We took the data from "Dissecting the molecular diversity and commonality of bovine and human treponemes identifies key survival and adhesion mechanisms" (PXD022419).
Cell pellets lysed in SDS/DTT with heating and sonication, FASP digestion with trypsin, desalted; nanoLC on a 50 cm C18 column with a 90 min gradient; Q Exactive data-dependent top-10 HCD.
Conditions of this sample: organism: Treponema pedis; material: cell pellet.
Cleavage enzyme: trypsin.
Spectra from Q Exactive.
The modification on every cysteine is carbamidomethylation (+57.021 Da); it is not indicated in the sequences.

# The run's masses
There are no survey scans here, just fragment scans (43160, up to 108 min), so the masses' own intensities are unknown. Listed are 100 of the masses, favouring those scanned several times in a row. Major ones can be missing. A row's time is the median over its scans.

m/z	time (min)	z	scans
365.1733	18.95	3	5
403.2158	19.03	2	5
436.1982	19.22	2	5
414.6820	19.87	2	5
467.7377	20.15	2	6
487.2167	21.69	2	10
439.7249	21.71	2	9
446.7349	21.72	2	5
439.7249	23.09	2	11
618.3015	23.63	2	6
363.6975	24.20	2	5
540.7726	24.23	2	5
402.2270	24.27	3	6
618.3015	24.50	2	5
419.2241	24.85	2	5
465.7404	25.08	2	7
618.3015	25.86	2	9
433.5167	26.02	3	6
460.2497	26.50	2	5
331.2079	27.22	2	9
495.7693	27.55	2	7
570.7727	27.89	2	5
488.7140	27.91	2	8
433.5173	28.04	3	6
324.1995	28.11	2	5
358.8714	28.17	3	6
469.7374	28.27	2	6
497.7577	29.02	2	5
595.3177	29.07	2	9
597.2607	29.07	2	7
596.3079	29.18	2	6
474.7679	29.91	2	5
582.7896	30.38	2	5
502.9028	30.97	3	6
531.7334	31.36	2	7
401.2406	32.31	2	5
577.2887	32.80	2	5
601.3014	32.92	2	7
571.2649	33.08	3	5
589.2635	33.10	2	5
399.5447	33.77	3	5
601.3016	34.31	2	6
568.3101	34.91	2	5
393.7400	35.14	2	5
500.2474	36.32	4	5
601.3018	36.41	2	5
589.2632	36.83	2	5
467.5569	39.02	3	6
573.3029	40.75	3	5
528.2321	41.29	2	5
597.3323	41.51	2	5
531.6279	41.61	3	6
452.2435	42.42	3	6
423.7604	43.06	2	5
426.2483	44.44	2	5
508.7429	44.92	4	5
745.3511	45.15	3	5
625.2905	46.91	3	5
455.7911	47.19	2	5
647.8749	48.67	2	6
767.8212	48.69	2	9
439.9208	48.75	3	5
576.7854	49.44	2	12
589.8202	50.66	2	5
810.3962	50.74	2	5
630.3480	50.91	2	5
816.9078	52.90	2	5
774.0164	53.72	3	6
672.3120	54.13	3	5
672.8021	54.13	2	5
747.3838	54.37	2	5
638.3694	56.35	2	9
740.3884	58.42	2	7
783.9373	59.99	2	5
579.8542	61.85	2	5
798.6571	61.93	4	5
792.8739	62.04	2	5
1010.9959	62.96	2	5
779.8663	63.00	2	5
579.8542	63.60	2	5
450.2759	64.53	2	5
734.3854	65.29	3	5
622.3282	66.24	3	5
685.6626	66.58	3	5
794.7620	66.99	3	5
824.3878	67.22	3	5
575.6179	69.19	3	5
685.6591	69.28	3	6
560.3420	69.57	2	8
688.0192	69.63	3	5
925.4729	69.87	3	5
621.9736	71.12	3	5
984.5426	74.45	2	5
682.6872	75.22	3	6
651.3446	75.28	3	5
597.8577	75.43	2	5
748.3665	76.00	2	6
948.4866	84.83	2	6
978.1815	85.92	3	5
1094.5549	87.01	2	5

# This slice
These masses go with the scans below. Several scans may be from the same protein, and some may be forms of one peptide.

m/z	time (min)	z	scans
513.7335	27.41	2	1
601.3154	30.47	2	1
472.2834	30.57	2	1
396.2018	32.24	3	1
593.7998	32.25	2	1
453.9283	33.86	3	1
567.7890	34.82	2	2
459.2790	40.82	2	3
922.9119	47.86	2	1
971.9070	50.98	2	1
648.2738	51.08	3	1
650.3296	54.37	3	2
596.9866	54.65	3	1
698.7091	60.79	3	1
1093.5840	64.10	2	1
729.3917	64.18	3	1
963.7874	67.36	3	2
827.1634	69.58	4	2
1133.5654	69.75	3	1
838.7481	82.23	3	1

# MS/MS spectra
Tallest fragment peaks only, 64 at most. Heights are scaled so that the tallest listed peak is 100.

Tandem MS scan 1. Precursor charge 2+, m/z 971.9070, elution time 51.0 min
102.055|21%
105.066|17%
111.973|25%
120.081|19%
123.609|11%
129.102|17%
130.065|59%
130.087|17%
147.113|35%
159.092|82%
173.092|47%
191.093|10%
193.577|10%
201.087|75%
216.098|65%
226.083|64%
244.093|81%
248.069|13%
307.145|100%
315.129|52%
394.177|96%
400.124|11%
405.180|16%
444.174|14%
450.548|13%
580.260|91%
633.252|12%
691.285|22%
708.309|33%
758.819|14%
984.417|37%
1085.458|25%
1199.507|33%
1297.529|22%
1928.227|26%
Potential peptides: {"AENEWNNTFEQWSCK": 0.99}
Source protein: Transketolase (tkt, S6A4J8, Treponema pedis)
Peak labels:
ion	m/z
E immonium	102.06
F immonium	120.08
y1-H2O	129.10
y1-NH3	130.09
y1	147.11
W immonium	159.09
a2	173.09
b2	201.09
int. NT	216.10
int. EN-H2O	226.08
int. EN	244.09
int. SC	248.07
y2	307.15
b3	315.13
y3	394.18
b4	444.17
y4	580.26
y5-NH3	691.29
y5	708.31
y7	984.42
y8	1085.46
y9	1199.51

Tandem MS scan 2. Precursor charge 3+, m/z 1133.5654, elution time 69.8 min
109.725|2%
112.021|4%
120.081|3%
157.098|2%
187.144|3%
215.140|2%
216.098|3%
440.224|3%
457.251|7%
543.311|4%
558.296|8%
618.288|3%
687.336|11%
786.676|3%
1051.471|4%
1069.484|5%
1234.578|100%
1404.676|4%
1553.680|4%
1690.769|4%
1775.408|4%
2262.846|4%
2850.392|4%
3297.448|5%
Potential peptides: {"TLTNLVGGSADLEGPNAVGLDGIPSFTDETPQGR": 0.60}
Source protein: Transketolase (tkt, S6A4J8, Treponema pedis), if the peptide is right
Peak labels:
ion	m/z
F immonium	120.08
int. VG	157.10
a2	187.14
b2	215.14
int. TN	216.10
y4-NH3	440.22
y4	457.25
b5	543.31
y5	558.30
y6	687.34
y11	1234.58
y13	1404.68

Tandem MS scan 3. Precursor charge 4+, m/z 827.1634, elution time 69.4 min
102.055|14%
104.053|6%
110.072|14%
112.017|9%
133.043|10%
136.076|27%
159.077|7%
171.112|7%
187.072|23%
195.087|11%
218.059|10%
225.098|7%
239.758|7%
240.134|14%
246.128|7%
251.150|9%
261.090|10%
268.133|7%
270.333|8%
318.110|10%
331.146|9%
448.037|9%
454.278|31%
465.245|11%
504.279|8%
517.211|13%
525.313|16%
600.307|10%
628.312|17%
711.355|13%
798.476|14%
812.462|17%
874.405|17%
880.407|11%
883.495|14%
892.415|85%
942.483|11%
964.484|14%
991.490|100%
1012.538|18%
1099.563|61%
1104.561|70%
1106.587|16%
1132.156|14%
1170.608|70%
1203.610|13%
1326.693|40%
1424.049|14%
Potential peptides: {"IVDHYTYVLVGEGCLMEGVASEASSLAGHLK": 0.90}
Source protein: Transketolase (tkt, S6A4J8, Treponema pedis)
Peak labels:
ion	m/z
E immonium	102.06
M immonium	104.05
H immonium	110.07
C(cam) immonium	133.04
Y immonium	136.08
int. AS	159.08
int. VA	171.11
int. GE	187.07
int. GH	195.09
int. GC	218.06
int. HL	251.15
int. ME	261.09
int. MEG	318.11
y4	454.28
b4	465.25
y5	525.31
b5	628.31
b6-H2O	711.36
y8	812.46
b7-H2O	874.41
y9	883.50
b7	892.42
b8	991.49
y10	1012.54
y11	1099.56
b9	1104.56
y12	1170.61
y14	1326.69

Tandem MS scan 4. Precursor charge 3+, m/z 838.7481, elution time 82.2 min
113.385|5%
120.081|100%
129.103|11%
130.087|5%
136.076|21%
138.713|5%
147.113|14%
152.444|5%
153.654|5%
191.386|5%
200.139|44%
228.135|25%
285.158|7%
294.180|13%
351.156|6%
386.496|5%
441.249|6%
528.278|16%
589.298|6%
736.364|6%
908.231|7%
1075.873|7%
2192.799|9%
Potential peptides: {"NLGLDPSKEFFVFEEAYSFFK": 0.90}
Source protein: Transketolase (tkt, S6A4J8, Treponema pedis)
Peak labels:
ion	m/z
F immonium	120.08
y1-H2O	129.10
y1-NH3	130.09
Y immonium	136.08
y1	147.11
a2	200.14
b2	228.14
b3	285.16
y2	294.18
y3	441.25
y4	528.28
int. PSKEF	589.30
int. PSKEFF	736.36

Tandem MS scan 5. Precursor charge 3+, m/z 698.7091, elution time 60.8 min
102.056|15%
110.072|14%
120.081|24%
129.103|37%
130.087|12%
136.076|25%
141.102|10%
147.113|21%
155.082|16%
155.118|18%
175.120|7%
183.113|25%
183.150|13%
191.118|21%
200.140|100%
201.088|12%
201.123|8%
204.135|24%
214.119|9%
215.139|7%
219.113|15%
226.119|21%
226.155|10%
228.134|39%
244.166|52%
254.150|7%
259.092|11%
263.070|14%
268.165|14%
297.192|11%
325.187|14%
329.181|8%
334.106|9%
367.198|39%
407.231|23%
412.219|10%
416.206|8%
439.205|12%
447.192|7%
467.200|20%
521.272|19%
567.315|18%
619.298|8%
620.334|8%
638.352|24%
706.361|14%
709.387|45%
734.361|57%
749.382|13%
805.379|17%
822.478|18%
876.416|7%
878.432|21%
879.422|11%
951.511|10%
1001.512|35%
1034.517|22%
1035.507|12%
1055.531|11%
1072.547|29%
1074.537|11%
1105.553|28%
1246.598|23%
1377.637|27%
Potential peptides: {"ANSGHPGLPLGAAELAASLYGK": 0.99}
Source protein: Transketolase (tkt, S6A4J8, Treponema pedis)
Peak labels:
ion	m/z
E immonium	102.06
H immonium	110.07
y1-H2O	129.10
y1-NH3	130.09
Y immonium	136.08
y1	147.11
y2	204.14
int. PGL	268.17
y3	367.20
b9^2	416.21
a5	439.21
b5	467.20
y5	567.32
y6-H2O	620.33
y6	638.35
a8	706.36
y7	709.39
b8	734.36
y8	822.48
y9	951.51
b11	1001.51
b12-NH3	1055.53
b12	1072.55
Probable co-eluting peptide: NITTIDM(+15.99)ALAGVEEVNYPK/3 at m/z 698.68, with b2 228.13, y2 244.17, b3 329.18, y3 407.23, y4 521.27, y6 749.38, b7 805.38, b8 876.42, y7 878.43, y9 1034.52, y10 1105.55

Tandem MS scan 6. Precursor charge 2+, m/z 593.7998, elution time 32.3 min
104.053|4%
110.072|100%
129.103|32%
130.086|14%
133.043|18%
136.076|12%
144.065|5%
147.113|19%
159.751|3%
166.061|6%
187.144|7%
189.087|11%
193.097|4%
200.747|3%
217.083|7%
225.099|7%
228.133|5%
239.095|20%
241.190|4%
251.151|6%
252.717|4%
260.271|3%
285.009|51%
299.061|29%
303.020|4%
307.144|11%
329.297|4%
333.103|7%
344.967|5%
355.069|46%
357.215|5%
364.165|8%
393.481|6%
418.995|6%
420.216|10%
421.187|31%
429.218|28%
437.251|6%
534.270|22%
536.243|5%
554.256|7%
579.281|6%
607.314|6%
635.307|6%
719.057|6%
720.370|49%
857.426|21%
Potential peptides: {"DTIHSVLGGCK": 0.99}
Source protein: Transketolase (tkt, S6A4J8, Treponema pedis)
Peak labels:
ion	m/z
H immonium	110.07
y1-H2O	129.10
y1-NH3	130.09
C(cam) immonium	133.04
y1	147.11
a2	189.09
b2	217.08
int. HS	225.10
int. LGG	228.13
int. IH	251.15
y2	307.14
int. SVLG	357.22
y3	364.17
y8-H2O^2	420.22
y4	421.19
y8^2	429.22
int. IHSV	437.25
y5	534.27
b5-H2O	536.24
b5	554.26
y7	720.37
y8	857.43

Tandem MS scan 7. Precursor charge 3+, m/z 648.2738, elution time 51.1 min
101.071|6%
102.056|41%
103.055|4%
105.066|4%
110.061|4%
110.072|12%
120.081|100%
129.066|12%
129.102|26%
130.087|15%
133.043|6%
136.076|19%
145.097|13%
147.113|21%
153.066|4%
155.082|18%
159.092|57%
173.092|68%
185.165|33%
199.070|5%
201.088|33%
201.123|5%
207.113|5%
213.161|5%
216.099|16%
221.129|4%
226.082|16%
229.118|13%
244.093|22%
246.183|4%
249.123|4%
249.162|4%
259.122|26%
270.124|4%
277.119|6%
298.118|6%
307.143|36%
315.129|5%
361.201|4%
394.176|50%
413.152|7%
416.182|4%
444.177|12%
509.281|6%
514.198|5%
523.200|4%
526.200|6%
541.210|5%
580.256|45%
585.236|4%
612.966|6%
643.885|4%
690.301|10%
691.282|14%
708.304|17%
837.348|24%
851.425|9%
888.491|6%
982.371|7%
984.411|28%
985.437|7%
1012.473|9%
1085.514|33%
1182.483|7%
The same neutral mass as scan 1, in a different charge state and at about the same time. Shared peaks include scan 1's b3, b4, y1, y2, y3, y4, y5 and y7.
Potential peptides: {"AENEWNNTFEQWSCK": 0.99}
Source protein: Transketolase (tkt, S6A4J8, Treponema pedis)
Peak labels:
ion	m/z
Q immonium	101.07
E immonium	102.06
F immonium	120.08
y1-H2O	129.10
y1-NH3	130.09
C(cam) immonium	133.04
y1	147.11
W immonium	159.09
a2	173.09
b2	201.09
int. NT	216.10
int. TF-CO	221.13
int. EN-H2O	226.08
int. EN	244.09
int. TF	249.12
int. FE	277.12
y2	307.14
b3	315.13
y3	394.18
b4	444.18
y4	580.26
y5-H2O	690.30
y5-NH3	691.28
y5	708.30
y6	837.35
y7	984.41
y9-NH3	1182.48

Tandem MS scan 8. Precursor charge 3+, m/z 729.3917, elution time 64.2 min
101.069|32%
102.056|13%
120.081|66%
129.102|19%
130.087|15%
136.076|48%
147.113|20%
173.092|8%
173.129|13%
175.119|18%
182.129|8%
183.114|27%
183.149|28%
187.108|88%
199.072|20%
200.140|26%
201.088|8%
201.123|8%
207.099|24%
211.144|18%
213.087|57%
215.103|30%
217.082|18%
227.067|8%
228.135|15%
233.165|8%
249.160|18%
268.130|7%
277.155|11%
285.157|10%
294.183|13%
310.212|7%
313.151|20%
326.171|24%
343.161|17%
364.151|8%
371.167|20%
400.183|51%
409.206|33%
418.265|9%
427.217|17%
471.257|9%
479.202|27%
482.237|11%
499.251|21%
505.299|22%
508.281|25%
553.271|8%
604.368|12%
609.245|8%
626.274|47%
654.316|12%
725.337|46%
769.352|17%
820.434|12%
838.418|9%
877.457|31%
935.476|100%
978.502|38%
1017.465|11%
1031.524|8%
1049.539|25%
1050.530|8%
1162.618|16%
Potential peptides: {"DVQGVPDITVLATGSEVSTAVK": 0.99}
Source protein: Transketolase (tkt, S6A4J8, Treponema pedis)
Peak labels:
ion	m/z
Q immonium	101.07
E immonium	102.06
y1-H2O	129.10
y1-NH3	130.09
y1	147.11
a2	187.11
y4-NH3^2	201.12
b2	215.10
int. VQG	285.16
int. PDI	326.17
b3	343.16
b4	400.18
y4	418.27
int. PDIT	427.22
a5	471.26
b5	499.25
y5	505.30
y6	604.37
y8	820.43
y9	877.46
y10	978.50
y11-H2O	1031.52
y11	1049.54
y12	1162.62
Probable co-eluting peptide: YLTVDANFNMTFDTAGSYR/3 at m/z 729.34, with y1 175.12, b2 277.16, y4 482.24, y5 553.27, y6 654.32, y7 769.35, y9 1017.47

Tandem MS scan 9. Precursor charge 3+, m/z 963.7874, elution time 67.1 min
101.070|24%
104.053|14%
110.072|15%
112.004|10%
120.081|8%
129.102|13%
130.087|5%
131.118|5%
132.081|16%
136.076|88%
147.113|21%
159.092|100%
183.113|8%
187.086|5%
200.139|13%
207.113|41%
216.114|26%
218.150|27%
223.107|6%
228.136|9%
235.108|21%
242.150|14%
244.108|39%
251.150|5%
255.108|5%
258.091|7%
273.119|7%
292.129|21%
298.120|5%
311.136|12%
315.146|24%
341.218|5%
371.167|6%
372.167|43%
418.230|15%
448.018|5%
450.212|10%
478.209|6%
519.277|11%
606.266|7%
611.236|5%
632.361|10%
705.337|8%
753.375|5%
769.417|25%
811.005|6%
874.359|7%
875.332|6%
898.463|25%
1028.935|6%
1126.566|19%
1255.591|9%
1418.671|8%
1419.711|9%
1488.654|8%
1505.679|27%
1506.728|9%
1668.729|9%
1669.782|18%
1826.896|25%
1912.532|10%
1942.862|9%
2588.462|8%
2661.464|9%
Potential peptides: {"AYGWQVLQGSMYSYEDIEHLTAEAK": 0.99}
Source protein: Transketolase (tkt, S6A4J8, Treponema pedis)
Peak labels:
ion	m/z
Q immonium	101.07
M immonium	104.05
H immonium	110.07
y1-H2O	129.10
y1-NH3	130.09
Y immonium	136.08
y1	147.11
W immonium	159.09
y2-H2O	200.14
a2	207.11
int. GW-CO	216.11
y2	218.15
int. QV	228.14
b2	235.11
int. LQ	242.15
int. GW	244.11
int. HL	251.15
int. QGS-H2O	255.11
int. QGS	273.12
b3	292.13
int. WQ	315.15
int. QVL	341.22
int. GWQ	372.17
y4	418.23
a4	450.21
b4	478.21
y5	519.28
b5	606.27
y6	632.36
b6	705.34
y7	769.42
y8	898.46
y10	1126.57
y12	1418.67

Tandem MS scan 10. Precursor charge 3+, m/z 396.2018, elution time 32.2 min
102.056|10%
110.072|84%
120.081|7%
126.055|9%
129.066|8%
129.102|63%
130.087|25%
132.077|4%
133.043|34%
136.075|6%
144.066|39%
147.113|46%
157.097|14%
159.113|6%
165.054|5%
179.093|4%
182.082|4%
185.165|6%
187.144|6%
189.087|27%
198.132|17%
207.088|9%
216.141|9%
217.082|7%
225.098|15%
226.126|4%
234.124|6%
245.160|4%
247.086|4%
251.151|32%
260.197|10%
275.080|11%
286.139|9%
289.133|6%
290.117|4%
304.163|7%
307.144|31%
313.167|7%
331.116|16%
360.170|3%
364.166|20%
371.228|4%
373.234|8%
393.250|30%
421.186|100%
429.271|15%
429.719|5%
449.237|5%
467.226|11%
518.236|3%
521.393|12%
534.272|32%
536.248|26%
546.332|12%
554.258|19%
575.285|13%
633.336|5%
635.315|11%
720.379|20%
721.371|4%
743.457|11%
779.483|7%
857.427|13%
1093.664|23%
Same neutral mass as scan 6, at another charge and at about the same time. Recurring here: that scan's b5, y1, y2, y3, y4, y5, y7 and y8.
Potential peptides: {"DTIHSVLGGCK": 0.99}
Source protein: Transketolase (tkt, S6A4J8, Treponema pedis)
Peak labels:
ion	m/z
H immonium	110.07
y1-H2O	129.10
y1-NH3	130.09
C(cam) immonium	133.04
y1	147.11
a2	189.09
int. HS-H2O	207.09
b2	217.08
int. HS	225.10
int. IH	251.15
int. GGC	275.08
y2-H2O	289.13
y2-NH3	290.12
y2	307.14
y3	364.17
y4	421.19
b4	467.23
y5	534.27
b5-H2O	536.25
b5	554.26
y6	633.34
b6-H2O	635.32
y7	720.38
y8	857.43

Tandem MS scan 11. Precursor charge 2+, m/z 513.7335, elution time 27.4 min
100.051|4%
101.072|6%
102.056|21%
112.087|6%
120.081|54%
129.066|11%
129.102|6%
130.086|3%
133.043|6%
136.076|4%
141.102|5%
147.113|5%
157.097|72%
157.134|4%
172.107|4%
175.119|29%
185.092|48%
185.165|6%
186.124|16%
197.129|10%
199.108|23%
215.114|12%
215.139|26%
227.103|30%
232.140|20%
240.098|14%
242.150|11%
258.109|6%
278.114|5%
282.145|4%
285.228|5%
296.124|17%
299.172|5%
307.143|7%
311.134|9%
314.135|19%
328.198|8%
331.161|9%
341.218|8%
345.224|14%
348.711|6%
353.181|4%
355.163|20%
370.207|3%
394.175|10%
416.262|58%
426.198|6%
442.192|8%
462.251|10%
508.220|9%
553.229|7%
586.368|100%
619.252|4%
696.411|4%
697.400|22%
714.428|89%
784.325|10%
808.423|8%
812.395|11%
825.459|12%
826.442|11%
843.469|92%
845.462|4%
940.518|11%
Potential peptides: {"ELFENSCK": 0.90}
Source protein: Transketolase (tkt, S6A4J8, Treponema pedis)
Peak labels:
ion	m/z
a1	102.06
F immonium	120.08
y1-H2O	129.10
y1-NH3	130.09
C(cam) immonium	133.04
y1	147.11
a2	215.14
y2	307.14
y3	394.18
y4	508.22
y5-H2O	619.25
y6	784.33
Probable co-eluting peptide: SPEQAVAIGR/2 at m/z 514.28, with y1 175.12, b2 185.09, y2 232.14, b3 314.14, y3 345.22, y4 416.26, b4 442.19, y6 586.37, y7 714.43, y8 843.47, y9 940.52

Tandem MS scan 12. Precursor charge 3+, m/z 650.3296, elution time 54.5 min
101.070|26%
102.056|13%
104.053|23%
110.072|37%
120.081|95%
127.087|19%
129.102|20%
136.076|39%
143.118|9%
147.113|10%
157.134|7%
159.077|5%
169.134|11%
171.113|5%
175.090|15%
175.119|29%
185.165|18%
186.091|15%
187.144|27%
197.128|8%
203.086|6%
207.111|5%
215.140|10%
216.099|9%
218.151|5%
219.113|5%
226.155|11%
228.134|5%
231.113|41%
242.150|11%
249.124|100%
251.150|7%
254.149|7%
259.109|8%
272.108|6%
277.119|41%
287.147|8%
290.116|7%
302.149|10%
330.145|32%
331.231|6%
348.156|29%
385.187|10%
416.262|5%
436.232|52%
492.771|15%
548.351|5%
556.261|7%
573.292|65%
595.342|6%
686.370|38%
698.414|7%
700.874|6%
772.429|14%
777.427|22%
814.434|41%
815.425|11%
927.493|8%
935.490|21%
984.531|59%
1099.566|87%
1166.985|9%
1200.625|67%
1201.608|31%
Potential peptides: {"EFAMGTITNGIQLHGGFR": 0.90}
Source protein: Transketolase (tkt, S6A4J8, Treponema pedis)
Peak labels:
ion	m/z
Q immonium	101.07
a1	102.06
M immonium	104.05
H immonium	110.07
F immonium	120.08
int. GI-CO	143.12
int. GT	159.08
int. GI	171.11
int. AM-CO	175.09
y1	175.12
int. TI-CO	187.14
int. TI-H2O	197.13
int. AM	203.09
int. TI	215.14
int. TN	216.10
int. FA	219.11
int. IQ	242.15
a2	249.12
int. LH	251.15
b2-H2O	259.11
int. MGT-H2O	272.11
b2	277.12
y5^2	287.15
int. MGT	290.12
b3-H2O	330.15
b3	348.16
y4	436.23
y9^2	492.77
y5-NH3	556.26
y5	573.29
y6	686.37
y7	814.43
y9	984.53

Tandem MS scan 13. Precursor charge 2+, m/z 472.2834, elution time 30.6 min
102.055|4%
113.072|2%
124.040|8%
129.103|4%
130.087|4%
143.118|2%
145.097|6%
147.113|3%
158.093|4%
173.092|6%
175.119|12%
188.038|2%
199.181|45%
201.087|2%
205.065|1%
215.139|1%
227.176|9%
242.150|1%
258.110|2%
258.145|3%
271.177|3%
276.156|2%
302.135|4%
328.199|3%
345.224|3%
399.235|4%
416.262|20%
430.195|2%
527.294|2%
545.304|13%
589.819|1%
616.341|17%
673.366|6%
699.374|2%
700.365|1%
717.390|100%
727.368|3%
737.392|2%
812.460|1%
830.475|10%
Potential peptides: {"IITAEAGIR": 0.99}
Source protein: Transketolase (tkt, S6A4J8, Treponema pedis)
Peak labels:
ion	m/z
E immonium	102.06
int. TA-CO	145.10
y1-NH3	158.09
int. TA	173.09
y1	175.12
a2	199.18
int. AE	201.09
int. IT	215.14
b2	227.18
int. AGI	242.15
int. EAG	258.11
y2-NH3	271.18
int. TAE	302.14
y3-NH3	328.20
y3	345.22
y4-NH3	399.24
y4	416.26
y5-H2O	527.29
y5	545.30
y6	616.34
y7-H2O	699.37
y7-NH3	700.37
y7	717.39
y8-H2O	812.46
y8	830.48

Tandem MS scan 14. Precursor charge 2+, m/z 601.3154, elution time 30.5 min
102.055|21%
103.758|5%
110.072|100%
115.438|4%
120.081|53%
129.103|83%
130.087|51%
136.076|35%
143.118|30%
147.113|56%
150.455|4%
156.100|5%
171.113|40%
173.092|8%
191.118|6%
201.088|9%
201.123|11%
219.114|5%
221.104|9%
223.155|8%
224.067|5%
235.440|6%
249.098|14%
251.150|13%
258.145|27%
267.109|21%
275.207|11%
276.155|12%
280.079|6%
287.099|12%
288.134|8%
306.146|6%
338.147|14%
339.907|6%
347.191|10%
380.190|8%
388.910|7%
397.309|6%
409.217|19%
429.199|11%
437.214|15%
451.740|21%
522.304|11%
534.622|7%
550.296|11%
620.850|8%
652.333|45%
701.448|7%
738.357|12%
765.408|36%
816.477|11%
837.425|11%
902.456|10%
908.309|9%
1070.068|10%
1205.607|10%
Potential peptides: {"VAEHLGFTAEK": 0.99}
Source protein: Transketolase (tkt, S6A4J8, Treponema pedis)
Peak labels:
ion	m/z
E immonium	102.06
H immonium	110.07
F immonium	120.08
y1-H2O	129.10
y1-NH3	130.09
a2	143.12
y1	147.11
b2	171.11
int. TA	173.09
int. AE	201.09
int. HL-CO	223.16
int. EH-H2O	249.10
int. HL	251.15
y2-H2O	258.15
int. EH	267.11
y2	276.16
int. GFT-H2O	288.13
int. GFT	306.15
int. AEH	338.15
y3	347.19
int. EHL	380.19
a4	409.22
b4	437.21
y8^2	451.74
a5	522.30
b5	550.30
y6	652.33
y7	765.41
b8-H2O	837.43
y8	902.46

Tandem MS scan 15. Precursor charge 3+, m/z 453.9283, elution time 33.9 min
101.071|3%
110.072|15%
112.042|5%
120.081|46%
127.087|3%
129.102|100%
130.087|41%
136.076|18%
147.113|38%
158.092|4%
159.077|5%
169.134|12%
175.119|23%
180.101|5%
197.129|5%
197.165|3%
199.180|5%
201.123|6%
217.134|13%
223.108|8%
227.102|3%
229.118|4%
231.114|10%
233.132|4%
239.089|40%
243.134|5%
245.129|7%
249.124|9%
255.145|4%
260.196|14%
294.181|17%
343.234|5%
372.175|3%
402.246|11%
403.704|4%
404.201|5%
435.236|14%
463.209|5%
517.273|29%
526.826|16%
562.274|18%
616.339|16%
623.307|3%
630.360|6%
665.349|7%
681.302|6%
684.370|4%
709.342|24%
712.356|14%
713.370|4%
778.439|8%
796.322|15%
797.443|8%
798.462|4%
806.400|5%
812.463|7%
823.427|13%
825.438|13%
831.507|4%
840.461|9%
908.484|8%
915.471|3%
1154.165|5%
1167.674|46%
Potential peptides: {"KDERPTLIM(+15.99)LK": 0.99}
Source protein: Transketolase (tkt, S6A4J8, Treponema pedis)
Peak labels:
ion	m/z
y1-H2O	129.10
y1-NH3	130.09
y1	147.11
b2-NH3	227.10
y2	260.20
y3-CH4SO	343.23
y10^2	616.34
a7	812.46
b7-NH3	823.43
y7	831.51
b7	840.46
y10-CH4SO	1167.67
Probable co-eluting peptide: VPFVCGAR/2 at m/z 453.24, with y1 175.12, b2 197.13, y4 463.21, y5 562.27, y6 709.34, y7 806.40

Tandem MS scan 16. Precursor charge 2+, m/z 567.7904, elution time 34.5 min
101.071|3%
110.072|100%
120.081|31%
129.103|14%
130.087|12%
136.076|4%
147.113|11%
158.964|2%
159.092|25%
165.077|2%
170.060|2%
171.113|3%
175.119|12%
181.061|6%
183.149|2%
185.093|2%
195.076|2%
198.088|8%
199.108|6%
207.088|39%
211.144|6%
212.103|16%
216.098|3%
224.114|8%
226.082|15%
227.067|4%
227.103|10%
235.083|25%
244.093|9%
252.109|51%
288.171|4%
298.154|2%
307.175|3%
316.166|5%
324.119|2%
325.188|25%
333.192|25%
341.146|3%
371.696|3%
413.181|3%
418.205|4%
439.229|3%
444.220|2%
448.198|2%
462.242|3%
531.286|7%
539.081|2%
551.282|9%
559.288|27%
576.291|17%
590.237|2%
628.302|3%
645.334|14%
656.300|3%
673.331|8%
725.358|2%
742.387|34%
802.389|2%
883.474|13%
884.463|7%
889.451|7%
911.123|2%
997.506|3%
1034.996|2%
Potential peptides: {"HNPLNPEWK": 0.99}
Source protein: Transketolase (tkt, S6A4J8, Treponema pedis)
Peak labels:
ion	m/z
H immonium	110.07
y1-H2O	129.10
y1-NH3	130.09
y1	147.11
W immonium	159.09
int. PL-CO	183.15
int. PE-CO	199.11
int. PL	211.14
int. NP	212.10
a2	224.11
int. PE	227.10
b2-NH3	235.08
b2	252.11
y2-NH3	316.17
int. NPL	325.19
y2	333.19
int. NPE	341.15
int. PEW	413.18
int. NPLN	439.23
y3-H2O	444.22
b4	462.24
int. PLNPE	551.28
y4	559.29
b5	576.29
y5-NH3	656.30
b6	673.33
b7	802.39
y7	883.47
y8	997.51
Probable co-eluting peptide: QDFPNINER/2 at m/z 566.77, with y1 175.12, b2 244.09, y3 418.21, y4 531.29, y5 645.33, y6 742.39, y7 889.45

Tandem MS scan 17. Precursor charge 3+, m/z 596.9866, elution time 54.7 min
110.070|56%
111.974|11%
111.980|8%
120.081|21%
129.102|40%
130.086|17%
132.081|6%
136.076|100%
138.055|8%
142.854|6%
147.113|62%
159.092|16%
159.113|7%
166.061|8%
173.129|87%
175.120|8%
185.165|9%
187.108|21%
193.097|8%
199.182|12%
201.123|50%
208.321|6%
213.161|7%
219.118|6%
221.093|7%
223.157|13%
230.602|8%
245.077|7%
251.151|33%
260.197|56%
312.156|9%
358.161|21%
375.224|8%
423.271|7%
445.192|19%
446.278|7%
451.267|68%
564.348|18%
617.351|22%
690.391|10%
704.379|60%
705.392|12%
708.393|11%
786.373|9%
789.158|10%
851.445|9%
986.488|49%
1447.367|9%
Potential peptides: {"SILHISGYDVSLEDIK": 0.99}
Source protein: Transketolase (tkt, S6A4J8, Treponema pedis)
Peak labels:
ion	m/z
H immonium	110.07
y1-H2O	129.10
y1-NH3	130.09
Y immonium	136.08
y1	147.11
int. VS-CO	159.11
a2	173.13
int. VS	187.11
int. GY-CO	193.10
b2	201.12
int. GY	221.09
int. LH-CO	223.16
int. ED	245.08
int. LH	251.15
y2	260.20
int. LED	358.16
y3	375.22
a4	423.27
int. SLED	445.19
b4	451.27
b5	564.35
y5	617.35
b7-H2O	690.39
y6	704.38
b7	708.39
y15^2	851.45
b9	986.49

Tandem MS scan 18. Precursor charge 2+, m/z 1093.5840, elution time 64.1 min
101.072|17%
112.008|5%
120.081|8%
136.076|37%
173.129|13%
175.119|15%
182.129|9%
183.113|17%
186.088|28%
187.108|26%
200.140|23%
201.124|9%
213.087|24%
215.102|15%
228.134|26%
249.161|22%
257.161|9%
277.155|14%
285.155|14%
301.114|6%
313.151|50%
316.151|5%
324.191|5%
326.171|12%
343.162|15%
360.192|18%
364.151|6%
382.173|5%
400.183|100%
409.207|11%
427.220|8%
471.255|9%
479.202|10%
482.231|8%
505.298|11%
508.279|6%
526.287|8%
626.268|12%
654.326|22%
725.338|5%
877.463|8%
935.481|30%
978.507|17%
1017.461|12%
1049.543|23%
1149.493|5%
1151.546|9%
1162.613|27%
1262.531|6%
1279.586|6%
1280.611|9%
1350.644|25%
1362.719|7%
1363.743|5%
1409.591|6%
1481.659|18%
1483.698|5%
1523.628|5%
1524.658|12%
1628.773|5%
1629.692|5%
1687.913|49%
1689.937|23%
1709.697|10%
Same neutral mass as scan 8, in a different charge state and at about the same time. The peaks in common include that scan's b2, b3, b4, y5, y9, y10 and y11.
Potential peptides: {"DVQGVPDITVLATGSEVSTAVK": 0.90}
Source protein: Transketolase (tkt, S6A4J8, Treponema pedis)
Peak labels:
ion	m/z
Q immonium	101.07
a2	187.11
b2	215.10
int. VQG	285.16
int. SEV	316.15
int. PDI	326.17
b3	343.16
b4-H2O	382.17
b4	400.18
int. PDIT	427.22
b5-NH3	482.23
y5	505.30
int. PDITV	526.29
y9	877.46
y10	978.51
y11	1049.54
y17	1687.91

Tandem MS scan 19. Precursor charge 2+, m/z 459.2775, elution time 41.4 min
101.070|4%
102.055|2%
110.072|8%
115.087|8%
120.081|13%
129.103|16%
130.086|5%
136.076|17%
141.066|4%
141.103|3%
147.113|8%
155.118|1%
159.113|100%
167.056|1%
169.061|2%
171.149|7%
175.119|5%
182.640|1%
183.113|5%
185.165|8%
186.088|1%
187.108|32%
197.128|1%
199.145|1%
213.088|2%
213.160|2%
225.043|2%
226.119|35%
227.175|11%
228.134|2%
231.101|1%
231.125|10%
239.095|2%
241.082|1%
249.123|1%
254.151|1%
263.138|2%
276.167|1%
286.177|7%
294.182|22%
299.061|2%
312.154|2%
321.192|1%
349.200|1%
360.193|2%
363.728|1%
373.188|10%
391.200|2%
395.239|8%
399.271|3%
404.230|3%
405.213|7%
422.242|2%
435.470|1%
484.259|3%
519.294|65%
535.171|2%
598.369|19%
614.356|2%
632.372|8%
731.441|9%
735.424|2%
Potential peptides: {"SVVLPQFK": 0.99}
Source protein: Transketolase (tkt, S6A4J8, Treponema pedis)
Peak labels:
ion	m/z
Q immonium	101.07
F immonium	120.08
y1-H2O	129.10
y1-NH3	130.09
y1	147.11
a2	159.11
int. VV-CO	171.15
int. VL-CO	185.17
b2	187.11
int. VV	199.15
int. VL	213.16
int. PQ	226.12
b3	286.18
y2	294.18
int. PQF	373.19
y3-H2O	404.23
y3-NH3	405.21
y3	422.24
y4	519.29
y5	632.37
y6	731.44

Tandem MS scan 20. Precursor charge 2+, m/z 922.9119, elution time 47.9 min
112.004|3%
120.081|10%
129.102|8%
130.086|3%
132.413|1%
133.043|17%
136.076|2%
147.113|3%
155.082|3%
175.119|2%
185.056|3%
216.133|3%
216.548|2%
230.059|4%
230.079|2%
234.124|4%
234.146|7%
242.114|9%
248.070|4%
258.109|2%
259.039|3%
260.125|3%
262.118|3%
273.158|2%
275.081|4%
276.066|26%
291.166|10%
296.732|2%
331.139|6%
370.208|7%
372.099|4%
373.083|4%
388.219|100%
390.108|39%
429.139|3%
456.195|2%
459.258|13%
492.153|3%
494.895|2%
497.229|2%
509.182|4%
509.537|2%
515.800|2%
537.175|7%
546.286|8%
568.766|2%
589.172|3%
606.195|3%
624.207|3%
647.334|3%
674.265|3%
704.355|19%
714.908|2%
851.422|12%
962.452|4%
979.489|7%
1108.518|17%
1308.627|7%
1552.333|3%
Potential peptides: {"CDNFSIEQFGTSAPGSK": 0.99}
Source protein: Transketolase (tkt, S6A4J8, Treponema pedis)
Peak labels:
ion	m/z
F immonium	120.08
y1-H2O	129.10
y1-NH3	130.09
a1	133.04
y1	147.11
int. PG	155.08
y2-H2O	216.13
int. DN	230.08
int. NF-CO	234.12
y2	234.15
int. PGS	242.11
a2	248.07
int. EQ	258.11
int. TSA	260.13
int. NF	262.12
y3-H2O	273.16
b2	276.07
y3	291.17
y4-H2O	370.21
b3-H2O	372.10
b3-NH3	373.08
y4	388.22
b3	390.11
y5	459.26
a4	509.18
b4	537.18
y6	546.29
b5-H2O	606.20
b5	624.21
y7	647.33
y8	704.36
y9	851.42
y10-NH3	962.45
y10	979.49
y11	1108.52
y13	1308.63

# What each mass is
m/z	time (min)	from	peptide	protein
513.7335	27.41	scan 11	ELFENSCK	tkt
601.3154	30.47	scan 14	VAEHLGFTAEK	tkt
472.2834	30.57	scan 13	IITAEAGIR	tkt
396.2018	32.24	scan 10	DTIHSVLGGCK	tkt
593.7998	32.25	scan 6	DTIHSVLGGCK	tkt
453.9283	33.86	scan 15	KDERPTLIM(+15.99)LK	tkt
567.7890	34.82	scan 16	HNPLNPEWK	tkt
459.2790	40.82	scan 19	SVVLPQFK	tkt
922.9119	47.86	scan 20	CDNFSIEQFGTSAPGSK	tkt
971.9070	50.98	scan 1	AENEWNNTFEQWSCK	tkt
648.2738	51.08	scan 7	AENEWNNTFEQWSCK	tkt
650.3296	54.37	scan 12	EFAMGTITNGIQLHGGFR	tkt
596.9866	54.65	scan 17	SILHISGYDVSLEDIK	tkt
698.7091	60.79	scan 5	ANSGHPGLPLGAAELAASLYGK	tkt
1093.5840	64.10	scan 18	DVQGVPDITVLATGSEVSTAVK	tkt
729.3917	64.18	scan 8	DVQGVPDITVLATGSEVSTAVK	tkt
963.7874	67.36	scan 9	AYGWQVLQGSMYSYEDIEHLTAEAK	tkt
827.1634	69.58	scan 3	IVDHYTYVLVGEGCLMEGVASEASSLAGHLK	tkt
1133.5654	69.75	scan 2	TLTNLVGGSADLEGPNAVGLDGIPSFTDETPQGR (uncertain)	tkt, if the peptide is right
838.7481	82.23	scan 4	NLGLDPSKEFFVFEEAYSFFK	tkt

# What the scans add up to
- Scans 1, 3, 4, 5, 6, 7, 8, 9, 10, 11, 12, 13, 14, 15, 16, 17, 18, 19 and 20: 16 peptides of Transketolase (tkt, S6A4J8, Treponema pedis). These scans cover residues 56-77, 81-89, 107-122, 178-208, 241-276, 308-328, 337-351, 375-382, 444-461, 579-600, 619-637, 642-650 and 661-688 of its 695 residues. Scan 2 may belong here too.